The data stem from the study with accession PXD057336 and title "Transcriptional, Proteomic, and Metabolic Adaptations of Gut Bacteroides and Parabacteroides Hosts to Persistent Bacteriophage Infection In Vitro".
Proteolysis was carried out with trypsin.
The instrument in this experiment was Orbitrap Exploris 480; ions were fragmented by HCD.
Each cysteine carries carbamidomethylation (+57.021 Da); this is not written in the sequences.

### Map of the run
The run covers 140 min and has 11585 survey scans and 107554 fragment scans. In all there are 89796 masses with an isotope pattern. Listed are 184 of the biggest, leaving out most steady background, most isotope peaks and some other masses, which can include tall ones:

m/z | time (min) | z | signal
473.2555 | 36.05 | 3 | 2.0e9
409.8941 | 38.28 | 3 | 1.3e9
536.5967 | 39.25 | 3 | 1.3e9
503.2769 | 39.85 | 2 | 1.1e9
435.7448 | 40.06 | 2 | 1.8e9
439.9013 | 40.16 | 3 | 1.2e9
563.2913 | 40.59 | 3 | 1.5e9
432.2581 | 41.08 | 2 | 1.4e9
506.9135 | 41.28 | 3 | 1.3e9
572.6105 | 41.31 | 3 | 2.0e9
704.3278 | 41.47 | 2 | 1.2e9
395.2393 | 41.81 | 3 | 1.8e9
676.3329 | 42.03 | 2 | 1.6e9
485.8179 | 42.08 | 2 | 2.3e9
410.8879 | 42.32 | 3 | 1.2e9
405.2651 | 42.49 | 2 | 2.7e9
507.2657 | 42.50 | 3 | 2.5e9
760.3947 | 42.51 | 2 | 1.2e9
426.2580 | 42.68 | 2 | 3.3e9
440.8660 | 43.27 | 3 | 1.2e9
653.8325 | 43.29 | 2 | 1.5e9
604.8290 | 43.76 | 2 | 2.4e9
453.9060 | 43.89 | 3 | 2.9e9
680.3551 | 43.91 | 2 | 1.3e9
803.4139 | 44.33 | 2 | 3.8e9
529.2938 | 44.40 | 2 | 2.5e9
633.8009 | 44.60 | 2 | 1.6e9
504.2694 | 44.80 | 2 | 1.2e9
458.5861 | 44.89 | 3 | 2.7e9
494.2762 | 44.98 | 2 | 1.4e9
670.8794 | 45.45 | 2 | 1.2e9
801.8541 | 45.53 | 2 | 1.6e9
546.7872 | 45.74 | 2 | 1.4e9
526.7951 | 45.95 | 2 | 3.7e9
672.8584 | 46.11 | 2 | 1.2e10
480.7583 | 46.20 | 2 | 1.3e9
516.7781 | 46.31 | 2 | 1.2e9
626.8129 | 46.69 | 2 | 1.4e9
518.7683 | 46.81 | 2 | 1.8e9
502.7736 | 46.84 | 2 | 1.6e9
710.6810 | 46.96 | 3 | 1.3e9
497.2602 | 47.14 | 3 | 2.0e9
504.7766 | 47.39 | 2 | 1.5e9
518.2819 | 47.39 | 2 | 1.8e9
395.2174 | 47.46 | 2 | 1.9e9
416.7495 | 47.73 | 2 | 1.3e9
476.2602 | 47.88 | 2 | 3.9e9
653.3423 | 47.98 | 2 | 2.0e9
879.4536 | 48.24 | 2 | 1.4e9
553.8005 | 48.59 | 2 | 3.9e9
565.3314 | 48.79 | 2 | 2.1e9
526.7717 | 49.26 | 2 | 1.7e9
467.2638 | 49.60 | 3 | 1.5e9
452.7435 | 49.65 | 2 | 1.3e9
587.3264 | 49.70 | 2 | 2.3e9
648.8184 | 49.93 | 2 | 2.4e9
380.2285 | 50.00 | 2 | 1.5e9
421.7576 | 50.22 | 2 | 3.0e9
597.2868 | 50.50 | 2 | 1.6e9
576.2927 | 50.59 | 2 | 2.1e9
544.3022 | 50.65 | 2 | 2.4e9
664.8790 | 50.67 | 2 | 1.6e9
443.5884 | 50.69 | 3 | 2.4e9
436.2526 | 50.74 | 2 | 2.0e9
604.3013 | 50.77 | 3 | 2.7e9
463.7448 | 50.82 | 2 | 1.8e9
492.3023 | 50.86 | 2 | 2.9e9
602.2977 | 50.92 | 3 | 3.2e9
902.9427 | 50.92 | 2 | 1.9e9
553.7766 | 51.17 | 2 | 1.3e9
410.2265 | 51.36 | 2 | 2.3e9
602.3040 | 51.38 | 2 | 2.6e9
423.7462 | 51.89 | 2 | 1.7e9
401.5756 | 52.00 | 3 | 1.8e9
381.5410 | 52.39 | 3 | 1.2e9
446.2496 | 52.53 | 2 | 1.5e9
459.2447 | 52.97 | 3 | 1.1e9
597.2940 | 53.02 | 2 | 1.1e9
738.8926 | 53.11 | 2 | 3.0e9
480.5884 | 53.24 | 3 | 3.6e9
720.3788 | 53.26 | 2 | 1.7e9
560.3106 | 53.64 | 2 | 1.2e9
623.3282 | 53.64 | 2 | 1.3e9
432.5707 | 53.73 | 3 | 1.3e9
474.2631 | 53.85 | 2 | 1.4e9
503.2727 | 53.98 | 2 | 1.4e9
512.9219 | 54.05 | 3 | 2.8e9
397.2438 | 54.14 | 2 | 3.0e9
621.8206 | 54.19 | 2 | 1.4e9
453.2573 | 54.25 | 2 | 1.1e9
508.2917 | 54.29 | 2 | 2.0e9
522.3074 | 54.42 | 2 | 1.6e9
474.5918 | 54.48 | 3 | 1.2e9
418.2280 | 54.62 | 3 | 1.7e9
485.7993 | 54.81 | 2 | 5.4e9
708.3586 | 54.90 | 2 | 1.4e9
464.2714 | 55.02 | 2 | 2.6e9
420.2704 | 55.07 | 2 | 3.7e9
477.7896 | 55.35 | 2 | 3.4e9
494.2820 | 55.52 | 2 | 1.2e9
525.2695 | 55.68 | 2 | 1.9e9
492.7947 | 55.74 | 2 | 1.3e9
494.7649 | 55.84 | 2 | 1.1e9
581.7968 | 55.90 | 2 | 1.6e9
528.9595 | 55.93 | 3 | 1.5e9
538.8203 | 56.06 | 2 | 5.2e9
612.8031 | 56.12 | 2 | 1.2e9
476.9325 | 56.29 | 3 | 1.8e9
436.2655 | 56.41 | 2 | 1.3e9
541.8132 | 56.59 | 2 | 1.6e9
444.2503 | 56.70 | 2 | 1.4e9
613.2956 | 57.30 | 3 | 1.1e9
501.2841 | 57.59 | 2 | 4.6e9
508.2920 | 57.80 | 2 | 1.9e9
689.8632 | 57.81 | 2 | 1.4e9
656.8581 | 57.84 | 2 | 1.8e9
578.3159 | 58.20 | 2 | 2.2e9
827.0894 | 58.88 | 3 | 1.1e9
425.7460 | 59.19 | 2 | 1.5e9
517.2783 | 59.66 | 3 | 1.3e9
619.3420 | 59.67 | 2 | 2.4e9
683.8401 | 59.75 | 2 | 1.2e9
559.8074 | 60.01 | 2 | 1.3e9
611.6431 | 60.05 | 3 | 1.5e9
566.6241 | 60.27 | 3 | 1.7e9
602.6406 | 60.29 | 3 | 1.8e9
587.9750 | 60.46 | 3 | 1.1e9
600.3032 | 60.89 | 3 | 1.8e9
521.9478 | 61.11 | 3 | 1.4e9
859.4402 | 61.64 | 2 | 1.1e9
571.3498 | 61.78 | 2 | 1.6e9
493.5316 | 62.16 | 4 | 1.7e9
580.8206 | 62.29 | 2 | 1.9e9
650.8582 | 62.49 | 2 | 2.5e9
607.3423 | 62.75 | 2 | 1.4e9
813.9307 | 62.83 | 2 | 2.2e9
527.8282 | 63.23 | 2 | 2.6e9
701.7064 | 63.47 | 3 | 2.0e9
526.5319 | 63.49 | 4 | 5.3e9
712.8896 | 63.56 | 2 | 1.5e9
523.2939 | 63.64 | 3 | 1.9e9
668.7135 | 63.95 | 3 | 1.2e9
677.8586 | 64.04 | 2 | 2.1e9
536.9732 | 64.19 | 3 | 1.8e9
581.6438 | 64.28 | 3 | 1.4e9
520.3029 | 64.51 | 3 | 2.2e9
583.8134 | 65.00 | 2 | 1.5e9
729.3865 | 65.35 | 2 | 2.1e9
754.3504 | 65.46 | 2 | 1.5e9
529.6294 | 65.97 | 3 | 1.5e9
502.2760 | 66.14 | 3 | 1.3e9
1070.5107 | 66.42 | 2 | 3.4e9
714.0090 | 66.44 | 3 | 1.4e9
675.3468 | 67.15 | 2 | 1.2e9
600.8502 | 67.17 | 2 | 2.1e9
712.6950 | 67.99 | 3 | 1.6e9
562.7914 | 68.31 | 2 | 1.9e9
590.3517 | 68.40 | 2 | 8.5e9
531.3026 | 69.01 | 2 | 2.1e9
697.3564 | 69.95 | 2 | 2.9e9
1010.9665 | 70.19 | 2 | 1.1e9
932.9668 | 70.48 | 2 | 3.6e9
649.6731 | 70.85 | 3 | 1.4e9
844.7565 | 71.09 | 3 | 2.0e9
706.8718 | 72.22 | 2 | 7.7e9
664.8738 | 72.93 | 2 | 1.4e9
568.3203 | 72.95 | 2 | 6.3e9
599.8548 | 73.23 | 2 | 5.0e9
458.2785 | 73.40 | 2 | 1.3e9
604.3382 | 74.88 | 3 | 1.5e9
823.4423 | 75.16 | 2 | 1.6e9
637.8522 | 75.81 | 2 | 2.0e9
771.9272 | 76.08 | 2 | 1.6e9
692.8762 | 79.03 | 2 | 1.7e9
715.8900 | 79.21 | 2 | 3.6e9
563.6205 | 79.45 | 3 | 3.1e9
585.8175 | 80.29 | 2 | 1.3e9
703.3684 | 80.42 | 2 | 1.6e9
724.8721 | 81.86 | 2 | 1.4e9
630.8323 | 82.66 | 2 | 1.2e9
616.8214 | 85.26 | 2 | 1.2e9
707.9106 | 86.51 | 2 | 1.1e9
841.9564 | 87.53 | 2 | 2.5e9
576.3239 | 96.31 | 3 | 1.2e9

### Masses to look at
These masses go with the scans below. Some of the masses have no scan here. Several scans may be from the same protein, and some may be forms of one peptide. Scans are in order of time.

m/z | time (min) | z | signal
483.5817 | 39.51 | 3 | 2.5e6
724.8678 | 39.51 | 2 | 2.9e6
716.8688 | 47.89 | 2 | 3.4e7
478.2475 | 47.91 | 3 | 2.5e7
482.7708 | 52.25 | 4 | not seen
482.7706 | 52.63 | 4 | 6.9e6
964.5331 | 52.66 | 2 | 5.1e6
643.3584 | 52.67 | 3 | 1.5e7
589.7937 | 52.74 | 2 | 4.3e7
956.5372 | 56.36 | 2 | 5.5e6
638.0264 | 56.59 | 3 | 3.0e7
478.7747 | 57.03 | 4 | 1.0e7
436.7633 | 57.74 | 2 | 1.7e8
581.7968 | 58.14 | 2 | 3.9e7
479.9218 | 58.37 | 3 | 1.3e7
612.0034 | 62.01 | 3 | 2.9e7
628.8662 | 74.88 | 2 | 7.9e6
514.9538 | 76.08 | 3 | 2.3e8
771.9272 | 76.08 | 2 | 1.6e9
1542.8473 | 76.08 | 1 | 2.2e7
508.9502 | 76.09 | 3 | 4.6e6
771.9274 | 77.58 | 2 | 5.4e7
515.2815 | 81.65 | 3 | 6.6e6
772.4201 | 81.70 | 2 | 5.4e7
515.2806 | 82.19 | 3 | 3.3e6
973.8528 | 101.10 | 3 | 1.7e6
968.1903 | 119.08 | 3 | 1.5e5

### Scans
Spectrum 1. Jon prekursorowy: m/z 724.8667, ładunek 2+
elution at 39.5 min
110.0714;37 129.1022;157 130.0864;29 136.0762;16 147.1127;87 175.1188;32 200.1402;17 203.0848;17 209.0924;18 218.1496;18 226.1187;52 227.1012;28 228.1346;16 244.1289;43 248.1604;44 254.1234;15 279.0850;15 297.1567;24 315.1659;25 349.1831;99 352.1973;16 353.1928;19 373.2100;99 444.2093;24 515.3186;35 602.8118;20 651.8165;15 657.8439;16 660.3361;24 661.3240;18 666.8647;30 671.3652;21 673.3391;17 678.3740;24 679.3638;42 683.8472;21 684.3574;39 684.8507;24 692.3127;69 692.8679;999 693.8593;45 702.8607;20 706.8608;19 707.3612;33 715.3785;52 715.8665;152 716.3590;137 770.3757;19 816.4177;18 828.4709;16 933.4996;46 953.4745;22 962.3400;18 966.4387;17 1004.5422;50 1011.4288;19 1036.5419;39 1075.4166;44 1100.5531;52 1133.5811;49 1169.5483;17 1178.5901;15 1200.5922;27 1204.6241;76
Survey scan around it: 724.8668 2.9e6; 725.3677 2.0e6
Sequence: NRVIGM[+15.9949]GGALDSSR 0.90
Explained peaks:
  175.1188 y1
  349.1831 y3
  966.4387 y10
  1178.5901 y12
  1100.5531 b11
  254.1234 b2-NH3
  353.1928 b3-NH3
  692.8679 parent-CH4SO 2+
  715.8665 parent-H2O 2+
  716.3590 parent-NH3 2+

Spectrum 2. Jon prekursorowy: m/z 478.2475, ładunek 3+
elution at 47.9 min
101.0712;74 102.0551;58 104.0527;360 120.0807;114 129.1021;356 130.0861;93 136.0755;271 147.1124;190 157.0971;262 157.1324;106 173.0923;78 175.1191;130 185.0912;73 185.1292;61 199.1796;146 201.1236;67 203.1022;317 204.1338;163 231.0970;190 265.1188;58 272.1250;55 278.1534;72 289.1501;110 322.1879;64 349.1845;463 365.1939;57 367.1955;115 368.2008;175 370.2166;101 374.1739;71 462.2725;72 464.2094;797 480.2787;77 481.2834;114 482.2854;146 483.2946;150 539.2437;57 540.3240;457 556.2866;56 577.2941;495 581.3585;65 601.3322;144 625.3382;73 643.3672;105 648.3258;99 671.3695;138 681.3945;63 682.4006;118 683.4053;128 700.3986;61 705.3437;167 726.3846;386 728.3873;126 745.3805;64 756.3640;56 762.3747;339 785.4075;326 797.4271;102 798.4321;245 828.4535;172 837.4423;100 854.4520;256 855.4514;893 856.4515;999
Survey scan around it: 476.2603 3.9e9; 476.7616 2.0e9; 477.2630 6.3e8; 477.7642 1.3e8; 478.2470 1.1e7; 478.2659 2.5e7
Sequence: NRVIGMGGALDSSR 0.99
Explained peaks:
  175.1191 y1
  349.1845 y3
  464.2094 y4
  577.2941 y5
  289.1501 y5 2+
  648.3258 y6
  705.3437 y7
  762.3747 y8
  370.2166 b3
  540.3240 b5
  671.3695 b6
  728.3873 b7
  785.4075 b8
  856.4515 b9
  643.3672 a6
  828.4535 a9
  157.1324 int(AL-CO)
  185.1292 int(AL)
  104.0527 M immonium

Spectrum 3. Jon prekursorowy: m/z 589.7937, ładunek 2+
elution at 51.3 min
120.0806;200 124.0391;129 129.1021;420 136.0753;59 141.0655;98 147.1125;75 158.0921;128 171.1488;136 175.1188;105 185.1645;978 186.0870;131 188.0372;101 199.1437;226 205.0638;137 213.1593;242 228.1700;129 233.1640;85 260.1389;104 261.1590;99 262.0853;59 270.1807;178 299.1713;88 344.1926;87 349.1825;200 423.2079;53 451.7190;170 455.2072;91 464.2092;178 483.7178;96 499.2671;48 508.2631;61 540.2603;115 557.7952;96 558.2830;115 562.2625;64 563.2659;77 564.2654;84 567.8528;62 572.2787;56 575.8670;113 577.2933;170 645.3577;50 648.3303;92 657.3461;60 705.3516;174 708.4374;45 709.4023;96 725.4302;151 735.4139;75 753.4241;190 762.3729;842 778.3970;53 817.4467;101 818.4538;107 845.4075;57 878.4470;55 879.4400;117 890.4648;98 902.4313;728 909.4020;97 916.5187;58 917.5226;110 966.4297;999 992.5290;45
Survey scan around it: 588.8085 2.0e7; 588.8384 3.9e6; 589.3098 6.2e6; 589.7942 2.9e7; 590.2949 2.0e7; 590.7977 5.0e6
Relative to scan 1, the neutral mass is about 270.15 Da lighter. The peaks in common include scan 1's y1, y3 and y10.
Sequence: VIGM[+15.9949]GGALDSSR 0.99
Explained peaks:
  175.1188 y1
  349.1825 y3
  464.2092 y4
  577.2933 y5
  648.3303 y6
  705.3516 y7
  762.3729 y8
  909.4020 y9
  455.2072 y9 2+
  966.4297 y10
  483.7178 y10 2+
  540.2603 y11 2+
  213.1593 b2
  270.1807 b3
  158.0921 y1-NH3
  845.4075 y9-CH4SO
  423.2079 y9-CH4SO 2+
  902.4313 y10-CH4SO
  451.7190 y10-CH4SO 2+
  508.2631 y11-CH4SO 2+
  185.1645 a2
  557.7952 parent-CH4SO 2+
  186.0870 int(GGA)
  205.0638 int(GM[+15.9949])
  262.0853 int(GM[+15.9949]G)
  299.1713 int(GGAL)

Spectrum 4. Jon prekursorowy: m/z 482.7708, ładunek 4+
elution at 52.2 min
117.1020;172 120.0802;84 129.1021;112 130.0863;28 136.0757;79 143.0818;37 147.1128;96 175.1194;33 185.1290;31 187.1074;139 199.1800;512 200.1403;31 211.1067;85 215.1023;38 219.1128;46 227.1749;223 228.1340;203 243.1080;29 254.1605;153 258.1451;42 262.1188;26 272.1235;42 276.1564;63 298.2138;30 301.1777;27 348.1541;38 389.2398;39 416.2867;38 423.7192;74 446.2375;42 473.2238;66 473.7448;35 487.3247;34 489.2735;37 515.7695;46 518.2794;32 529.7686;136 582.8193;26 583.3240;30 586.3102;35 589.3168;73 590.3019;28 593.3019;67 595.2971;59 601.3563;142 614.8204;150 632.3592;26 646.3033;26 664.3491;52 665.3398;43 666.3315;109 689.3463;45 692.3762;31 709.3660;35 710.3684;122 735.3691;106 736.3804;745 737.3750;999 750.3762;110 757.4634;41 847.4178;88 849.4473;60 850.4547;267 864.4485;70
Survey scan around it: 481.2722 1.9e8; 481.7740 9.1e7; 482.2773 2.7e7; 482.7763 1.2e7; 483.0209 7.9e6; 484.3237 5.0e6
Sequence: KPGM[+15.9949]TREELIGVNAGIVK 0.90
Explained peaks:
  147.1128 y1
  416.2867 y4
  487.3247 y5
  757.4634 y8
  473.2238 b8 2+
  529.7686 b9 2+
  586.3102 b10 2+
  614.8204 b11 2+
  664.3491 b12 2+
  129.1021 y1-H2O
  130.0863 y1-NH3
Looks chimeric with: VQFAEIEK (2+, m/z 482.26): b2 228.1340, y2 276.1564, y3 389.2398, b4 446.2375, y4 518.2794, y5 589.3168, y7 864.4485

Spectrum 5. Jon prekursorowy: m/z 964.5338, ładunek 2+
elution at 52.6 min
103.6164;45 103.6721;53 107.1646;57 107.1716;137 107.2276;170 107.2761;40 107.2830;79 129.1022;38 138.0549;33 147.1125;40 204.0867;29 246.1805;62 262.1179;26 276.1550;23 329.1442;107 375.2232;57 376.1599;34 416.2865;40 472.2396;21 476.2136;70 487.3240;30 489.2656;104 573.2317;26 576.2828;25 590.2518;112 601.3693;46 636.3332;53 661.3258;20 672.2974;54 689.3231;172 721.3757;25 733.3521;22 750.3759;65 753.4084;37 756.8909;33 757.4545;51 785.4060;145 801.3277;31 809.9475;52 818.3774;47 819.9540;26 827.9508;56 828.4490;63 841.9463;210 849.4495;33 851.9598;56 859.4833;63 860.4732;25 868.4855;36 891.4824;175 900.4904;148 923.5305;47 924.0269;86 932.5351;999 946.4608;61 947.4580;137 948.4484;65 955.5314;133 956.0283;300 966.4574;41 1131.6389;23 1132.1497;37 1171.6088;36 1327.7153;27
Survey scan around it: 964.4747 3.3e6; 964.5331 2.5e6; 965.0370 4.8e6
The same neutral mass as scan 4, at another charge and at about the same time. The peaks in common include scan 4's y1, y4, y5 and y8.
Sequence: KPGM[+15.9949]TREELIGVNAGIVK 0.99
Explained peaks:
  147.1125 y1
  246.1805 y2
  416.2865 y4
  487.3240 y5
  601.3693 y6
  757.4545 y8
  851.9598 y16 2+
  900.4904 y17 2+
  1171.6088 b10
  721.3757 b13 2+
  756.8909 b14 2+
  785.4060 b15 2+
  841.9463 b16 2+
  891.4824 b17 2+
  129.1022 y1-H2O
  868.4855 y17-CH4SO 2+
  932.5351 parent-CH4SO 2+
  955.5314 parent-H2O 2+
  956.0283 parent-NH3 2+

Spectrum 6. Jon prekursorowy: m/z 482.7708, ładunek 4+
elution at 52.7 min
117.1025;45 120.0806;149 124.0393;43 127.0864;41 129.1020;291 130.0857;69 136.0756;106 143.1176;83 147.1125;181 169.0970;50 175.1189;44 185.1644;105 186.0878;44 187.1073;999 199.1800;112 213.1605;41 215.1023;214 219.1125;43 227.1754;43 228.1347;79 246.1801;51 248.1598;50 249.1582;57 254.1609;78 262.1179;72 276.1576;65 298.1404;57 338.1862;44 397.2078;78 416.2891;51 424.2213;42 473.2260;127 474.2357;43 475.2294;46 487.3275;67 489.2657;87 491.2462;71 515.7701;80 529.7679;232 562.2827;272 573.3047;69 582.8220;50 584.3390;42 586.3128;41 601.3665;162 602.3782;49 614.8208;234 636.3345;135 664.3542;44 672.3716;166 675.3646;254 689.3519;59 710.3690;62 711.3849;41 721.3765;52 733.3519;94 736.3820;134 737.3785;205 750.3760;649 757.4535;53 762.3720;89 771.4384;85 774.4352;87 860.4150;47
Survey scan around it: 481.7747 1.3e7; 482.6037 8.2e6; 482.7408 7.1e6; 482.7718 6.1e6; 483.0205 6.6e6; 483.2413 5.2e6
The same precursor as scan 4 and at about the same time. Recurring here: that scan's b9 2+, b10 2+, b11 2+, b12 2+, y1, y4, y5 and y8.
Sequence: KPGM[+15.9949]TREELIGVNAGIVK 0.98
Explained peaks:
  147.1125 y1
  246.1801 y2
  416.2891 y4
  487.3275 y5
  601.3665 y6
  757.4535 y8
  473.2260 b8 2+
  529.7679 b9 2+
  586.3128 b10 2+
  614.8208 b11 2+
  664.3542 b12 2+
  721.3765 b13 2+
  129.1020 y1-H2O
  130.0857 y1-NH3
  584.3390 y6-NH3
Looks chimeric with: FKPEAVVIANETK (3+, m/z 482.60): y2 248.1598, y4 491.2462, y5 562.2827, b5 573.3047, b6 672.3716, y6 675.3646, b7 771.4384, y7 774.4352

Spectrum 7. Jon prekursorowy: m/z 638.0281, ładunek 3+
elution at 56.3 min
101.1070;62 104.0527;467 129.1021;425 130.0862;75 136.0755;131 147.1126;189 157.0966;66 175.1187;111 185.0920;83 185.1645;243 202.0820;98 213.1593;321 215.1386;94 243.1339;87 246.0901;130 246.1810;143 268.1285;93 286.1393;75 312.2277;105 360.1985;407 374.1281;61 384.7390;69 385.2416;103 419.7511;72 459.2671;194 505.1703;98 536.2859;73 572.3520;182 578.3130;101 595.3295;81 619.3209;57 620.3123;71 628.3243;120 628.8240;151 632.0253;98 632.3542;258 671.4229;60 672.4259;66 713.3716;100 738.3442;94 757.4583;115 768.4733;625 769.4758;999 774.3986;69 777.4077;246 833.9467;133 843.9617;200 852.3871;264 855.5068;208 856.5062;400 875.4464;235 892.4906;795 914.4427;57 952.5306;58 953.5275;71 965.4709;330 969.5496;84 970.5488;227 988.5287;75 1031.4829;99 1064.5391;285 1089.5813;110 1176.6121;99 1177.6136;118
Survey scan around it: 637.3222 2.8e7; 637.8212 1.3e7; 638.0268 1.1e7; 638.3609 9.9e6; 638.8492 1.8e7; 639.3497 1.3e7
Against scan 5, the neutral mass is about 15.99 Da lighter. Recurring here: scan 5's y1, y2 and y8. Moved by the same mass, divided by the ion's charge: that scan's b13 2+ to 713.3716, b15 2+ to 777.4077, b16 2+ to 833.9467, y16 2+ to 843.9617, y17 2+ to 892.4906.
Sequence: KPGMTREELIGVNAGIVK 0.90
Explained peaks:
  147.1126 y1
  246.1810 y2
  757.4583 y8
  843.9617 y16 2+
  892.4906 y17 2+
  595.3295 y17 3+
  578.3130 b10 2+
  713.3716 b13 2+
  777.4077 b15 2+
  833.9467 b16 2+
  129.1021 y1-H2O
  130.0862 y1-NH3
  101.1070 a1
  632.0253 parent-H2O 3+
  632.3542 parent-NH3 3+
  104.0527 M immonium
Looks chimeric with: GDMNSPVLVGGAR (2+, m/z 636.82): y1 175.1187, y4 360.1985, y5 459.2671, b5 505.1703, y6 572.3520, y7 671.4229, y8 768.4733, y9 855.5068, y10 969.5496

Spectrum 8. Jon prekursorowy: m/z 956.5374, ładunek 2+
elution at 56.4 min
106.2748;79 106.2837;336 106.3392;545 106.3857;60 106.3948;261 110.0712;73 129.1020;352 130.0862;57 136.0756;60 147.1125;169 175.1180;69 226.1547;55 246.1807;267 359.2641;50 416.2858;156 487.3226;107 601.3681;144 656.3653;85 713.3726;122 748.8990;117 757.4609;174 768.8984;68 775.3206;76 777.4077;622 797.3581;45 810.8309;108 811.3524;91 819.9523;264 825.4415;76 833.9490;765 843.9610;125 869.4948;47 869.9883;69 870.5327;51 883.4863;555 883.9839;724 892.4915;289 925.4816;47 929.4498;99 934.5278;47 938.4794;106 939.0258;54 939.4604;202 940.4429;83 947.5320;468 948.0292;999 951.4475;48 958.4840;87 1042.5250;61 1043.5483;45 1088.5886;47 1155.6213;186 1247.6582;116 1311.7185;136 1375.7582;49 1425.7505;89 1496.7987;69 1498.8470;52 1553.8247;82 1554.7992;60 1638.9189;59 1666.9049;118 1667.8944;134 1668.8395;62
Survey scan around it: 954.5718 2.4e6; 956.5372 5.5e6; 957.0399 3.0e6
The same neutral mass as scan 7, at another charge and at about the same time. The peaks in common include that scan's b13 2+, b15 2+, b16 2+, y1, y2, y8, y16 2+ and y17 2+.
Sequence: KPGMTREELIGVNAGIVK 0.99
Explained peaks:
  147.1125 y1
  246.1807 y2
  359.2641 y3
  416.2858 y4
  487.3226 y5
  601.3681 y6
  757.4609 y8
  870.5327 y9
  1498.8470 y14
  843.9610 y16 2+
  892.4915 y17 2+
  226.1547 b2
  929.4498 b8
  1042.5250 b9
  1155.6213 b10
  1311.7185 b12
  656.3653 b12 2+
  1425.7505 b13
  713.3726 b13 2+
  1496.7987 b14
  748.8990 b14 2+
  1553.8247 b15
  777.4077 b15 2+
  1666.9049 b16
  833.9490 b16 2+
  883.4863 b17 2+
  129.1020 y1-H2O
  130.0862 y1-NH3
  883.9839 y17-NH3 2+
  768.8984 b15-NH3 2+
  825.4415 b16-NH3 2+
  947.5320 parent-H2O 2+
  948.0292 parent-NH3 2+
  1667.8944 b16 isotope

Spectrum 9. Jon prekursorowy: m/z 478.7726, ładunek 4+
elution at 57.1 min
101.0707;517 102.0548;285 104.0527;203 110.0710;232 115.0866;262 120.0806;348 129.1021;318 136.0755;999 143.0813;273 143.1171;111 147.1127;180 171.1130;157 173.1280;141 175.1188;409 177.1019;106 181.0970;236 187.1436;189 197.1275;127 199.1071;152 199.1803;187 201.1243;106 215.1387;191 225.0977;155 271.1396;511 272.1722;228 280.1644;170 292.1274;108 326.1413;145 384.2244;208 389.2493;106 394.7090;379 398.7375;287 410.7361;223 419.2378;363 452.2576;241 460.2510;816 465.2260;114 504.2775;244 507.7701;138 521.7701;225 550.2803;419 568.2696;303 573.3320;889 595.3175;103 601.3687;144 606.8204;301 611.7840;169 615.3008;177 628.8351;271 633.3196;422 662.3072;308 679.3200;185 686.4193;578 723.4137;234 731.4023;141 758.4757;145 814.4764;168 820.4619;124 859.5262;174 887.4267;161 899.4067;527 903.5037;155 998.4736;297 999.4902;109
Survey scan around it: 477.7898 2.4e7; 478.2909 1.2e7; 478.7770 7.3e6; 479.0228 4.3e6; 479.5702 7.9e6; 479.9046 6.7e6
Compared with scan 4, this peptide measures about 15.99 Da lighter. The peaks in common include scan 4's y1. Moved by the same mass, divided by the ion's charge: scan 4's b8 2+ to 465.2260, b9 2+ to 521.7701, b11 2+ to 606.8204.
Sequence: KPGMTREELIGVNAGIVK 0.90
Explained peaks:
  147.1127 y1
  601.3687 y6
  595.3175 y17 3+
  465.2260 b8 2+
  521.7701 b9 2+
  606.8204 b11 2+
  129.1021 y1-H2O
  102.0548 E immonium
  104.0527 M immonium
Looks chimeric with: LTSHVGYEMFPR (3+, m/z 479.57): y1 175.1188, b2 215.1387, y2 272.1722, y3 419.2378, y4 550.2803, y5 679.3200, b8 887.4267, y7 899.4067, y8 998.4736

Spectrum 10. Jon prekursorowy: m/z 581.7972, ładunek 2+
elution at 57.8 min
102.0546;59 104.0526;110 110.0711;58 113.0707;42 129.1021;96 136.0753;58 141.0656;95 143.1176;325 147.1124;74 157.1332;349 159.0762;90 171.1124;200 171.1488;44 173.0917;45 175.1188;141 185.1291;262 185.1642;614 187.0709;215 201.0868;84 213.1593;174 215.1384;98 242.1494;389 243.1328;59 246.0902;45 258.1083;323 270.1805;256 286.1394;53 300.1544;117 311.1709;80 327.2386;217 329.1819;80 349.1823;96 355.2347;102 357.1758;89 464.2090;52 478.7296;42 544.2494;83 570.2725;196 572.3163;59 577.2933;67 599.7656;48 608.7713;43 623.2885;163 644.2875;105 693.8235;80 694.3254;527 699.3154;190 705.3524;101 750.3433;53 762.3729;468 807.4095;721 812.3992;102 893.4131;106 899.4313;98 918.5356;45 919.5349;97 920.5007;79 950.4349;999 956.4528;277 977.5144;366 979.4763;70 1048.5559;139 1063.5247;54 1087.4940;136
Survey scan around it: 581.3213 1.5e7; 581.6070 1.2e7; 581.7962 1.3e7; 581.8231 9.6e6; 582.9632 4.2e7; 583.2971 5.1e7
Against scan 3, the neutral mass is about 15.99 Da lighter. Recurring here: scan 3's b2, b3, y1, y3, y4, y5, y7 and y8. Moved by the same mass: that scan's y9 to 893.4131, y10 to 950.4349.
Sequence: VIGMGGALDSSR 0.99
Explained peaks:
  175.1188 y1
  349.1823 y3
  464.2090 y4
  577.2933 y5
  705.3524 y7
  762.3729 y8
  893.4131 y9
  950.4349 y10
  1063.5247 y11
  213.1593 b2
  270.1805 b3
  185.1642 a2
  242.1494 int(GAL)
  246.0902 int(GMG)
  300.1544 int(ALD)
  104.0526 M immonium
Looks chimeric with: ADAVVAEMGSLEGSNHR (3+, m/z 581.61): b2 187.0709, b3 258.1083, b4 357.1758, y5 570.2725, y6 699.3154, y7 812.3992, y8 899.4313, y9 956.4528, y10 1087.4940

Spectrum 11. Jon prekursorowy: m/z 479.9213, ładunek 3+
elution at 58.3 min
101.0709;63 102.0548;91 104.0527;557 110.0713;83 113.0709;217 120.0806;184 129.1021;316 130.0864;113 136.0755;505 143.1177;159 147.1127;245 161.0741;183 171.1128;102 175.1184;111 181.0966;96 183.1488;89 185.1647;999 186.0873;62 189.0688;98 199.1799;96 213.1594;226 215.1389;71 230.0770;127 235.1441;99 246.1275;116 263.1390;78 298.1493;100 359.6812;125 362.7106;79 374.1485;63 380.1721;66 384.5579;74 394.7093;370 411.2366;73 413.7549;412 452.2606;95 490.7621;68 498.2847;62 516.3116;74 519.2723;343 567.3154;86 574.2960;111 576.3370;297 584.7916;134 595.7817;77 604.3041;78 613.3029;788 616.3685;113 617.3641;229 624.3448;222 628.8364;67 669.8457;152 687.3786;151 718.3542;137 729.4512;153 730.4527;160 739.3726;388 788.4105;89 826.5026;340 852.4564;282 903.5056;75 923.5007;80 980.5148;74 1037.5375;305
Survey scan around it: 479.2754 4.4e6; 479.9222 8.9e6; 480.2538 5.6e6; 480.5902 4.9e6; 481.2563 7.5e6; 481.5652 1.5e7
Compared with scan 10, this peptide measures about 275.16 Da heavier. The peaks in common include scan 10's b2. Shifted by that mass: scan 10's y3 to 624.3448 (y5 here), y4 to 739.3726 (y6 here), y5 to 852.4564 (y7 here), y7 to 980.5148 (y9 here), y8 to 1037.5375 (y10 here).
Sequence: VIGMGGALDSSRFK 0.99
Explained peaks:
  147.1127 y1
  624.3448 y5
  739.3726 y6
  852.4564 y7
  923.5007 y8
  980.5148 y9
  490.7621 y9 2+
  1037.5375 y10
  519.2723 y10 2+
  584.7916 y11 2+
  613.3029 y12 2+
  669.8457 y13 2+
  213.1594 b2
  129.1021 y1-H2O
  130.0864 y1-NH3
  185.1647 a2
  143.1177 int(IG-CO)
  161.0741 int(GM-CO)
  171.1128 int(IG)
  186.0873 int(GGA)
  189.0688 int(GM)
  104.0527 M immonium
  120.0806 F immonium

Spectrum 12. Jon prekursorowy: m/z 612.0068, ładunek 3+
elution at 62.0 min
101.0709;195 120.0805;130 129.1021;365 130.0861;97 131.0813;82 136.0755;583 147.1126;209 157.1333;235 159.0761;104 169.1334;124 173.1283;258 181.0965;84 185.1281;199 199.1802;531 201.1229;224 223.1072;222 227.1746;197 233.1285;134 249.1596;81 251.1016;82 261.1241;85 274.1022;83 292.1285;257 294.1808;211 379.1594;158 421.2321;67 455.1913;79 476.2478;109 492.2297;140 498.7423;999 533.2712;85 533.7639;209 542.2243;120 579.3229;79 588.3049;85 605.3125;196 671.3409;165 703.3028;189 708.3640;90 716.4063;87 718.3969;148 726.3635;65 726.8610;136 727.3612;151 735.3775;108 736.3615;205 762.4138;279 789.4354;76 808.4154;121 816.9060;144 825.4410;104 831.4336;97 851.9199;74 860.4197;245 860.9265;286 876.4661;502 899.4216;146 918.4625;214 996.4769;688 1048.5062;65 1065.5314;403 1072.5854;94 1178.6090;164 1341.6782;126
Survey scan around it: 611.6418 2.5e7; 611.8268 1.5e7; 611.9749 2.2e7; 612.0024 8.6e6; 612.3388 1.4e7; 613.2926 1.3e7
Sequence: LATYKGQPVSALLSEEK 0.90
Explained peaks:
  147.1126 y1
  492.2297 y4
  605.3125 y5
  718.3969 y6
  789.4354 y7
  876.4661 y8
  1072.5854 y10
  825.4410 y15 2+
  185.1281 b2
  762.4138 b7
  129.1021 y1-H2O
  130.0861 y1-NH3
  421.2321 b8-H2O 2+
  157.1333 a2
  101.0709 Q immonium
  136.0755 Y immonium
Looks chimeric with: ISYQYIFSDKNNNVK (3+, m/z 611.64): b2 201.1229, y5 588.3049, y6 716.4063, y7 831.4336, y8 918.4625, y9 1065.5314, y10 1178.6090, y11 1341.6782

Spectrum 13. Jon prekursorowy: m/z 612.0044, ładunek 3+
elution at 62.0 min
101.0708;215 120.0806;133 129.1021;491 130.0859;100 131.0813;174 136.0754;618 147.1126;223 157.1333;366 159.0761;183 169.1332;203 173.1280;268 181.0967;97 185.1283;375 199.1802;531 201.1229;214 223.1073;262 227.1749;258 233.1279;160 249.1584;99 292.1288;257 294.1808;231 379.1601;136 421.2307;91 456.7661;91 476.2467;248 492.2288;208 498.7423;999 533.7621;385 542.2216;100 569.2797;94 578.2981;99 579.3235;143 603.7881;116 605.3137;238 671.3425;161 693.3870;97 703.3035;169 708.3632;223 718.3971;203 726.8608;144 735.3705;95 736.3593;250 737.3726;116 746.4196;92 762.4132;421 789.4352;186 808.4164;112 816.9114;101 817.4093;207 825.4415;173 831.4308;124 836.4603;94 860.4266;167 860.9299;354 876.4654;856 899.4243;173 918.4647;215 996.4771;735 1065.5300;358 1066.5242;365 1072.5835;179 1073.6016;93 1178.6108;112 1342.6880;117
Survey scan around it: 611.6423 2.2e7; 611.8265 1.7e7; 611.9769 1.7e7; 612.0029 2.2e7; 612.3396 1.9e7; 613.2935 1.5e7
Same precursor as scan 12 and at about the same time. The peaks in common include scan 12's y1, y4, y5, y6, y7, y8, y10 and y15 2+.
Sequence: LATYKGQPVSALLSEEK 0.99
Explained peaks:
  147.1126 y1
  492.2288 y4
  605.3137 y5
  718.3971 y6
  789.4352 y7
  876.4654 y8
  1072.5835 y10
  693.3870 y13 2+
  825.4415 y15 2+
  185.1283 b2
  762.4132 b7
  129.1021 y1-H2O
  130.0859 y1-NH3
  421.2307 b8-H2O 2+
  157.1333 a2
  101.0708 Q immonium
  136.0754 Y immonium
Looks chimeric with: ISYQYIFSDKNNNVK (3+, m/z 611.64): b2 201.1229, y7 831.4308, y8 918.4647, y9 1065.5300, y10 1178.6108

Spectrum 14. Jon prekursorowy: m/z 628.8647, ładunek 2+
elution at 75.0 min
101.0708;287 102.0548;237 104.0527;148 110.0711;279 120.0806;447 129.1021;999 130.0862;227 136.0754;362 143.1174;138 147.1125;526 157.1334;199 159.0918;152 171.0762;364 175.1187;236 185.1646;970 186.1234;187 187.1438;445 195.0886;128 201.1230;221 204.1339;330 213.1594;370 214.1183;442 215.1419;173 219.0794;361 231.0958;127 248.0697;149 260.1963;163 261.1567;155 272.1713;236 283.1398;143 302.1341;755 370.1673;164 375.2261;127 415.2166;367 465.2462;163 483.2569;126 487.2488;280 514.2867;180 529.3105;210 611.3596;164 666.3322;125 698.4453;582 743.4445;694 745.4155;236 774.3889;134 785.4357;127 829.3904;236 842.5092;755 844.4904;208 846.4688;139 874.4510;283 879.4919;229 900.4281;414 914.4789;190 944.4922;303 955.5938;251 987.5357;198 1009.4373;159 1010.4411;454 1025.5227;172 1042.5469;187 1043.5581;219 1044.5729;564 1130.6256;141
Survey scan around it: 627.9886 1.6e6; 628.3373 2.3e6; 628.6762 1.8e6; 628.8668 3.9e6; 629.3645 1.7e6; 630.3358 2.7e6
Sequence: SDVIVITSGIPR 0.99
Explained peaks:
  175.1187 y1
  272.1713 y2
  529.3105 y5
  743.4445 y7
  842.5092 y8
  955.5938 y9
  302.1341 b3
  415.2166 b4
  514.2867 b5

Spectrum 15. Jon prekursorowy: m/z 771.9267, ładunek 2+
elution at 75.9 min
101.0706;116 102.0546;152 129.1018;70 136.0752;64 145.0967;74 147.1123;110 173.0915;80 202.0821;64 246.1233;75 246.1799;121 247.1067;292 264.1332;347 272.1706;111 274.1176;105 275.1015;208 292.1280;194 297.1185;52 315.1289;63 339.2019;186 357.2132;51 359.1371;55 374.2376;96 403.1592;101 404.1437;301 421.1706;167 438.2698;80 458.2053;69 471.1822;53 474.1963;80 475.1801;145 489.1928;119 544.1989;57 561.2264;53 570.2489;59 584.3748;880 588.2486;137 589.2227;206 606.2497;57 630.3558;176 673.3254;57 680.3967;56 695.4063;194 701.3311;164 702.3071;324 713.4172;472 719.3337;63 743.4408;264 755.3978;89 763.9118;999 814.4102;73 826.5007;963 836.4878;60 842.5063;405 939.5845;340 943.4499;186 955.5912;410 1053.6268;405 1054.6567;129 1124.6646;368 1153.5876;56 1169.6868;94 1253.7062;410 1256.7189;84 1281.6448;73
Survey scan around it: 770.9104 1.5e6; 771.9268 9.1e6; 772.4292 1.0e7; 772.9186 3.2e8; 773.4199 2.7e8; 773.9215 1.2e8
Compared with scan 14, the neutral mass is about 286.12 Da heavier. The peaks in common include scan 14's y2, y7, y8 and y9.
Sequence: TANSDVIVITSGIPR 0.99
Explained peaks:
  272.1706 y2
  630.3558 y6
  743.4408 y7
  842.5063 y8
  955.5912 y9
  1054.6567 y10
  1169.6868 y11
  1256.7189 y12
  173.0915 b2
  489.1928 b5
  471.1822 b5-H2O
  570.2489 b6-H2O
  145.0967 a2
Looks chimeric with: QYEANIIEPLQVK (2+, m/z 772.92): y1 147.1123, y2 246.1799, b2 292.1280, y3 374.2376, b3 421.1706, y5 584.3748, b5 606.2497, y6 713.4172, b6 719.3337, y7 826.5007, y8 939.5845, y9 1053.6268, y10 1124.6646, y11 1253.7062

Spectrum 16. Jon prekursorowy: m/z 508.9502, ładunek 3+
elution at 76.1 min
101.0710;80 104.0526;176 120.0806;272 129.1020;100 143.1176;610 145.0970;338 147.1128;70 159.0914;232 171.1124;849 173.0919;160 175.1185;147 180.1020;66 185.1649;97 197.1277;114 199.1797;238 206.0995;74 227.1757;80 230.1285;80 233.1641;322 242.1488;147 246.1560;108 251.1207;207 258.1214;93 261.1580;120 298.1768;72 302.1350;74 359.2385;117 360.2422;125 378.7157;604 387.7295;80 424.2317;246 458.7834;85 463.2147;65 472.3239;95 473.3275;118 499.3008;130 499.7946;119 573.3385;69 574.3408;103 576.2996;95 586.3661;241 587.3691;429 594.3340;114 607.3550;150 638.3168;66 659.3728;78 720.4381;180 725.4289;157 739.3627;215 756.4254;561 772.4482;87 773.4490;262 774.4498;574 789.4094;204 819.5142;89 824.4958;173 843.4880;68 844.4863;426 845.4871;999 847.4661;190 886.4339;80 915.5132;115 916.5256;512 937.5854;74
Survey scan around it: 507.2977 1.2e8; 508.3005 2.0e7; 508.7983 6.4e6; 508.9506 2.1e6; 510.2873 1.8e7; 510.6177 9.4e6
Sequence: TANSDVIVIT[-18.0106]SGIPR 0.25; else TANSDVIVITS[-18.0106]GIPR 0.15
Explained peaks (first sequence):
  175.1185 y1
  725.4289 y7
  824.4958 y8
  937.5854 y9
  173.0919 b2
  594.3340 y6-H2O
  145.0970 a2

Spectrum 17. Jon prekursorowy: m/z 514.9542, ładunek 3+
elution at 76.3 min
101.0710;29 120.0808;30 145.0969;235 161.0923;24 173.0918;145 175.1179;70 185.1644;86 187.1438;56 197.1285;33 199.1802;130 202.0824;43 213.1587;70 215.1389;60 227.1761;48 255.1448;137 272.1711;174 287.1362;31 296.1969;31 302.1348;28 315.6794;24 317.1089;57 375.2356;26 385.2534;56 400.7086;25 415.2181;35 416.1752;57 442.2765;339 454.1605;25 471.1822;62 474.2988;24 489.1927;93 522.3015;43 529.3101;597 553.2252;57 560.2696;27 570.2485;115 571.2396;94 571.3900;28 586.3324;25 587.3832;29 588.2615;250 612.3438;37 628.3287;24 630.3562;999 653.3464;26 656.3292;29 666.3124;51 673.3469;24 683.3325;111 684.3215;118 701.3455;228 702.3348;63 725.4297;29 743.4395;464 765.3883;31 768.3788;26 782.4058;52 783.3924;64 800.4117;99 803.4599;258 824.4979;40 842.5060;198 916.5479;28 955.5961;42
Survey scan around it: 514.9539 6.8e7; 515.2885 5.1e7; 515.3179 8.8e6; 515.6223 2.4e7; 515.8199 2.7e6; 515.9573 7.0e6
The same neutral mass as scan 15, in a different charge state and at about the same time. The peaks in common include that scan's b2, b5, y2, y6, y7, y8 and y9.
Sequence: TANSDVIVITSGIPR 0.99
Explained peaks:
  175.1179 y1
  272.1711 y2
  385.2534 y3
  442.2765 y4
  529.3101 y5
  630.3562 y6
  315.6794 y6 2+
  743.4395 y7
  842.5060 y8
  955.5961 y9
  173.0918 b2
  287.1362 b3
  489.1927 b5
  588.2615 b6
  701.3455 b7
  800.4117 b8
  255.1448 y2-NH3
  612.3438 y6-H2O
  725.4297 y7-H2O
  824.4979 y8-H2O
  471.1822 b5-H2O
  570.2485 b6-H2O
  571.2396 b6-NH3
  683.3325 b7-H2O
  684.3215 b7-NH3
  782.4058 b8-H2O
  783.3924 b8-NH3
  145.0969 a2
  560.2696 a6
  673.3469 a7
  185.1644 int(VI-CO)
  187.1438 int(IT-CO)
  197.1285 int(IT-H2O)
  202.0824 int(NS)
  213.1587 int(VI)
  215.1389 int(IT)
  302.1348 int(SDV)
  317.1089 int(NSD)
  415.2181 int(SDVI)
  416.1752 int(NSDV)

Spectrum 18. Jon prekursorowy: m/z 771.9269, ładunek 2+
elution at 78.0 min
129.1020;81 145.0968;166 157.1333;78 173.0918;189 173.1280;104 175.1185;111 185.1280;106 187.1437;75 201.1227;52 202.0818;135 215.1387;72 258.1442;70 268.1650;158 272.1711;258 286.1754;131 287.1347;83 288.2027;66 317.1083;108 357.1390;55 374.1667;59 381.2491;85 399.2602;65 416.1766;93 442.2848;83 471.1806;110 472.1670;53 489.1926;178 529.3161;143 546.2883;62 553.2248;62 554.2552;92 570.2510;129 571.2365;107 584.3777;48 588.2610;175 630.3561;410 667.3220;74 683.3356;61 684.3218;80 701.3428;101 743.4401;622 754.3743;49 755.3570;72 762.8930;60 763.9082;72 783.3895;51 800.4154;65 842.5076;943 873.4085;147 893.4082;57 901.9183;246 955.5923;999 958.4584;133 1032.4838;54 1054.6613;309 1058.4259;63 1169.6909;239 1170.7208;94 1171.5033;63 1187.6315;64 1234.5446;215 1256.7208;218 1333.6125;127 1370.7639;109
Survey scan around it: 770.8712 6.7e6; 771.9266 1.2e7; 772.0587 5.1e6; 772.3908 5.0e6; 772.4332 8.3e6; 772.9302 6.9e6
The same precursor as scan 15, but 2 min later. Shared peaks include that scan's y2, y6, y7, y8, y9, y10, y11 and y12.
Sequence: TANSDVIVITSGIPR 0.99
Explained peaks:
  175.1185 y1
  272.1711 y2
  630.3561 y6
  743.4401 y7
  842.5076 y8
  955.5923 y9
  1054.6613 y10
  1169.6909 y11
  1256.7208 y12
  1370.7639 y13
  173.0918 b2
  287.1347 b3
  374.1667 b4
  489.1926 b5
  588.2610 b6
  701.3428 b7
  800.4154 b8
  357.1390 b4-NH3
  471.1806 b5-H2O
  472.1670 b5-NH3
  570.2510 b6-H2O
  571.2365 b6-NH3
  683.3356 b7-H2O
  684.3218 b7-NH3
  783.3895 b8-NH3
  145.0968 a2
  187.1437 int(IT-CO)
  202.0818 int(NS)
  215.1387 int(IT)
  258.1442 int(SGI)
  268.1650 int(GIP)
  317.1083 int(NSD)
  416.1766 int(NSDV)
Looks chimeric with: IATILGPSDIVSDNNHIYSER (3+, m/z 772.06): b2 185.1280, b3 286.1754, b4 399.2602, y4 554.2552, y8 1032.4838, y10 1234.5446, y11 1333.6125

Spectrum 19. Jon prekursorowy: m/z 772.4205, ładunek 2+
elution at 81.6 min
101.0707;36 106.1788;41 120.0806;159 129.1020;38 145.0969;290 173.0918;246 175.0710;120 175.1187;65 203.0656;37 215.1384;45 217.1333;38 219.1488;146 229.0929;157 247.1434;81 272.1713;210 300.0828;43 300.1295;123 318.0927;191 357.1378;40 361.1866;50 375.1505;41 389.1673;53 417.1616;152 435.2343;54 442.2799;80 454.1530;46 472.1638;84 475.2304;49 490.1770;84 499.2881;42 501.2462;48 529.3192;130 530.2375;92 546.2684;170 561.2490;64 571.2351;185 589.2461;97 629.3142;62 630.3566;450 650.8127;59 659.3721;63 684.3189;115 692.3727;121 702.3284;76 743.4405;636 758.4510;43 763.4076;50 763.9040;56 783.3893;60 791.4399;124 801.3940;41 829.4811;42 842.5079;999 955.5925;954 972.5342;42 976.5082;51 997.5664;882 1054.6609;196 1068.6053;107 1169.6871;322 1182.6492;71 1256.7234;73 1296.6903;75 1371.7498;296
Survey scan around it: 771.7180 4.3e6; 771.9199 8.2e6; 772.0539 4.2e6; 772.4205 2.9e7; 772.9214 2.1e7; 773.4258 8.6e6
Against scan 17, the neutral mass is about 0.99 Da heavier. Shared peaks include scan 17's b2, y1, y2, y4, y6, y7, y8 and y9. Shifted by that mass: scan 17's b5 to 490.1770, b6 to 589.2461, b7 to 702.3284, b8 to 801.3940.
Sequence: TAN[+0.9840]SDVIVITSGIPR 0.99
Explained peaks:
  175.1187 y1
  272.1713 y2
  442.2799 y4
  630.3566 y6
  743.4405 y7
  842.5079 y8
  955.5925 y9
  1054.6609 y10
  1169.6871 y11
  1256.7234 y12
  1371.7498 y13
  173.0918 b2
  375.1505 b4
  490.1770 b5
  589.2461 b6
  702.3284 b7
  801.3940 b8
  357.1378 b4-H2O
  472.1638 b5-H2O
  571.2351 b6-H2O
  684.3189 b7-H2O
  783.3893 b8-H2O
  145.0969 a2
  561.2490 a6
  763.4076 parent-H2O 2+
  763.9040 parent-NH3 2+
  175.0710 int(N[+0.9840]S-CO)
  203.0656 int(N[+0.9840]S)
  215.1384 int(IT)
  300.0828 int(N[+0.9840]SD-H2O)
  318.0927 int(N[+0.9840]SD)
  417.1616 int(N[+0.9840]SDV)

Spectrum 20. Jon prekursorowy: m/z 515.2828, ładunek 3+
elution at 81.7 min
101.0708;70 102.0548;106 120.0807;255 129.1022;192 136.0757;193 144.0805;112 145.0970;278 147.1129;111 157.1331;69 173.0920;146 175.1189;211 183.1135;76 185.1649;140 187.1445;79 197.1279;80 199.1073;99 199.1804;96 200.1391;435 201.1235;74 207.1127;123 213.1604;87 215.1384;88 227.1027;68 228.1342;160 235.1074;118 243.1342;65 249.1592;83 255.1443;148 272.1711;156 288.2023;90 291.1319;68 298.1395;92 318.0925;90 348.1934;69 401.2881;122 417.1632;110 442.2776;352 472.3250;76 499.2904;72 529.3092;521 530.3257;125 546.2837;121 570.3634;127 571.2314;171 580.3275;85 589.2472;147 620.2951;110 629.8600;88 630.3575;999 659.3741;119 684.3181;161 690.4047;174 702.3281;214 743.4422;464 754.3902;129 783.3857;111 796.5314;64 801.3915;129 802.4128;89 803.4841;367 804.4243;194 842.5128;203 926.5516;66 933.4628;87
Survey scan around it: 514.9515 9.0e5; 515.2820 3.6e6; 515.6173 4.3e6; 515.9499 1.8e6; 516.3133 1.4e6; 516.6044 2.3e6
Same neutral mass as scan 19, at another charge and at about the same time. Shared peaks include scan 19's b7, b8, y1, y2, y4, y6, y7 and y8.
Sequence: TAN[+0.9840]SDVIVITSGIPR 0.95
Explained peaks:
  175.1189 y1
  272.1711 y2
  442.2776 y4
  529.3092 y5
  630.3575 y6
  743.4422 y7
  842.5128 y8
  173.0920 b2
  589.2472 b6
  702.3281 b7
  801.3915 b8
  255.1443 y2-NH3
  571.2314 b6-H2O
  684.3181 b7-H2O
  783.3857 b8-H2O
  145.0970 a2
  185.1649 int(VI-CO)
  187.1445 int(IT-CO)
  197.1279 int(IT-H2O)
  213.1604 int(VI)
  215.1384 int(IT)
  318.0925 int(N[+0.9840]SD)
  417.1632 int(N[+0.9840]SDV)

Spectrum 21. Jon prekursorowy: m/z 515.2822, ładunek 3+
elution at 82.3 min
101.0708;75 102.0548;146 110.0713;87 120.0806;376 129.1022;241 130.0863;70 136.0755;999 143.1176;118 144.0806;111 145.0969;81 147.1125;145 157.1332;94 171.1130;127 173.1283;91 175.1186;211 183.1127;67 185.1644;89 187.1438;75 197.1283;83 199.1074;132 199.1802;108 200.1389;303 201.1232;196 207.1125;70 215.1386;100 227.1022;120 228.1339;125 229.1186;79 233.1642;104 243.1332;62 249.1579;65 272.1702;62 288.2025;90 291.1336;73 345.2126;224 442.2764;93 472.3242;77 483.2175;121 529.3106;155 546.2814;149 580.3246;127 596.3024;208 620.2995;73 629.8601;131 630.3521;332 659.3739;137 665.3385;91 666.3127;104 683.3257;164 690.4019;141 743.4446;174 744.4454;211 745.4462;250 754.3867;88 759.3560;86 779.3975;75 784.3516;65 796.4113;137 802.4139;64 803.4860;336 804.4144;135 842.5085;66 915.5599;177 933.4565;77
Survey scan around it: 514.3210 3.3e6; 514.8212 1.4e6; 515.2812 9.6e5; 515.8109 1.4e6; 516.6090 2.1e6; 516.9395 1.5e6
The same neutral mass as scan 19, in a different charge state. Shared peaks include scan 19's y1, y2, y4, y6, y7 and y8.
Sequence: TAN[+0.9840]SDVIVITSGIPR 0.80
Explained peaks:
  175.1186 y1
  272.1702 y2
  442.2764 y4
  529.3106 y5
  630.3521 y6
  743.4446 y7
  842.5085 y8
  145.0969 a2

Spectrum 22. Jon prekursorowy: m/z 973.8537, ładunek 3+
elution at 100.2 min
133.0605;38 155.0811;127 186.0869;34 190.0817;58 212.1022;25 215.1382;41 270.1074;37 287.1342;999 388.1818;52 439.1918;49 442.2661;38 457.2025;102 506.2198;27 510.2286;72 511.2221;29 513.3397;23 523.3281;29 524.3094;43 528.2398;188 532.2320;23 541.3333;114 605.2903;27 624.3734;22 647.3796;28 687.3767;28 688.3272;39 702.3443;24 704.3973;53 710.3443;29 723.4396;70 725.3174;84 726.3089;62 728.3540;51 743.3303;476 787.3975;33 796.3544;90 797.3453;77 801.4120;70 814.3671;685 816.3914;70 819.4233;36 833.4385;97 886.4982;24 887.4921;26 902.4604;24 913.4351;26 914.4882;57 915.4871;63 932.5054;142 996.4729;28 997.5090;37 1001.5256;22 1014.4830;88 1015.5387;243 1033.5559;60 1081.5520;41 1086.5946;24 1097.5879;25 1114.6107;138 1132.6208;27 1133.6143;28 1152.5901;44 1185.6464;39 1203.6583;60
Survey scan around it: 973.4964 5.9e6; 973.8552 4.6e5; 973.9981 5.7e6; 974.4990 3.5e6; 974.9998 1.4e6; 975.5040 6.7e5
Sequence: GQPVSALLSEEKLSEVVASTM[+15.9949]VGGATLTK picked at isotope +1 0.40
Explained peaks:
  647.3796 y7
  1081.5520 y11
  1152.5901 y12
  1033.5559 y20 2+
  1133.6143 y22 2+
  186.0869 b2

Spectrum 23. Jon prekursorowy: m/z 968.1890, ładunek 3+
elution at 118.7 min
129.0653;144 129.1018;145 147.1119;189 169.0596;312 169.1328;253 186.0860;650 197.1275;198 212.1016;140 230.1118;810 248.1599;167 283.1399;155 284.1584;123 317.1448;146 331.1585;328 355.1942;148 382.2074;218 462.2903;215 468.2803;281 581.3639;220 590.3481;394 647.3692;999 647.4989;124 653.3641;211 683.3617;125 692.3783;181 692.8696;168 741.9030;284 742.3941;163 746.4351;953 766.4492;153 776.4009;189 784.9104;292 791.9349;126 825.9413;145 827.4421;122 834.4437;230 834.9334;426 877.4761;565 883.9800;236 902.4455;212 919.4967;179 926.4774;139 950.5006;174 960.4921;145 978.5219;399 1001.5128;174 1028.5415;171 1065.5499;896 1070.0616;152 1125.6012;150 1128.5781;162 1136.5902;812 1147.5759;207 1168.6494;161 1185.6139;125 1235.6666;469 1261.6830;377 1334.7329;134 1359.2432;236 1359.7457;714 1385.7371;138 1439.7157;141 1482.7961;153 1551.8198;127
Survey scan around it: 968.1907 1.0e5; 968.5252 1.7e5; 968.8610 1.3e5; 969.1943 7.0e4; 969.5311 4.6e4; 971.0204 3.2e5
Sequence: GQPVSALLSEEKLSEVVASTMVGGATLTK 0.99
Explained peaks:
  147.1119 y1
  248.1599 y2
  462.2903 y4
  590.3481 y6
  647.3692 y7
  746.4351 y8
  877.4761 y9
  978.5219 y10
  1065.5499 y11
  1136.5902 y12
  1235.6666 y13
  1334.7329 y14
  1125.6012 y22 2+
  1359.2432 y27 2+
  186.0860 b2
  283.1399 b3
  382.2074 b4
  653.3641 b7
  766.4492 b8
  784.9104 b15 2+
  834.4437 b16 2+
  883.9800 b17 2+
  919.4967 b18 2+
  1128.5781 b22 2+
  1185.6139 b24 2+
  129.1018 y1-H2O
  169.0596 b2-NH3
  776.4009 b15-NH3 2+
  825.9413 b16-NH3 2+
  1070.0616 b21-H2O 2+
  129.0653 int(GA)
  169.1328 int(PV-CO)
  197.1275 int(PV)
  212.1016 int(GAT-H2O)
  230.1118 int(GAT)
  284.1584 int(PVS)
  355.1942 int(PVSA)
  468.2803 int(PVSAL)
  581.3639 int(PVSALL)
  1359.7457 y27 2+ isotope

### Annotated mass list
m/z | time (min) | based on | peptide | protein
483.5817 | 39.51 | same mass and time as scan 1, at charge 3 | NRVIGM[+15.9949]GGALDSSR | mdh
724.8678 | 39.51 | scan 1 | NRVIGM[+15.9949]GGALDSSR | mdh
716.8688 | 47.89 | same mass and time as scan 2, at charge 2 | NRVIGMGGALDSSR | mdh
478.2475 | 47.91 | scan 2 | NRVIGMGGALDSSR | mdh
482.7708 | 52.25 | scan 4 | KPGM[+15.9949]TREELIGVNAGIVK | mdh
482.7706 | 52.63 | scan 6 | KPGM[+15.9949]TREELIGVNAGIVK | mdh
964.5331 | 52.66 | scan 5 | KPGM[+15.9949]TREELIGVNAGIVK | mdh
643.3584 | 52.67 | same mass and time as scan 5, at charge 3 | KPGM[+15.9949]TREELIGVNAGIVK | mdh
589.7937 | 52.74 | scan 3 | VIGM[+15.9949]GGALDSSR | mdh
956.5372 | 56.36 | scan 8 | KPGMTREELIGVNAGIVK | mdh
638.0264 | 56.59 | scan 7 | KPGMTREELIGVNAGIVK | mdh
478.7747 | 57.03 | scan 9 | KPGMTREELIGVNAGIVK | mdh
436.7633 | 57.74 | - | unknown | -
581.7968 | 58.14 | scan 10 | VIGMGGALDSSR | mdh
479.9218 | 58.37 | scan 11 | VIGMGGALDSSRFK | mdh
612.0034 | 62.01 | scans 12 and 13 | LATYKGQPVSALLSEEK | mdh
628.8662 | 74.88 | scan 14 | SDVIVITSGIPR | mdh
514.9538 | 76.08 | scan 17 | TANSDVIVITSGIPR | mdh
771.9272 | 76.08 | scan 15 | TANSDVIVITSGIPR | mdh
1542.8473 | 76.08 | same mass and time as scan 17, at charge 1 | TANSDVIVITSGIPR | mdh
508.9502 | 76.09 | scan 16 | TANSDVIVIT[-18.0106]SGIPR (only a guess) | mdh, if the peptide is right
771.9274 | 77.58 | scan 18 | TANSDVIVITSGIPR | mdh
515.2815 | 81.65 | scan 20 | TAN[+0.9840]SDVIVITSGIPR | mdh
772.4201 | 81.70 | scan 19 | TAN[+0.9840]SDVIVITSGIPR | mdh
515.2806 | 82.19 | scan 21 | TAN[+0.9840]SDVIVITSGIPR (uncertain) | mdh, if the peptide is right
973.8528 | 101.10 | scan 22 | GQPVSALLSEEKLSEVVASTM[+15.9949]VGGATLTK picked at isotope +1 (only a guess) | mdh, if the peptide is right
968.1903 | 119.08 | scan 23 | GQPVSALLSEEKLSEVVASTMVGGATLTK | mdh

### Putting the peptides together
- Scans 1, 2, 3, 4, 5, 6, 7, 8, 9, 10, 11, 12, 13, 14, 15, 17, 18, 19, 20 and 23: 8 peptides of Malate dehydrogenase (mdh, A0A412NWD7, Bacteroides intestinalis). These scans cover residues 69-101, 139-154 and 187-220 of its 313 residues. Scans 16, 21 and 22 may belong here too.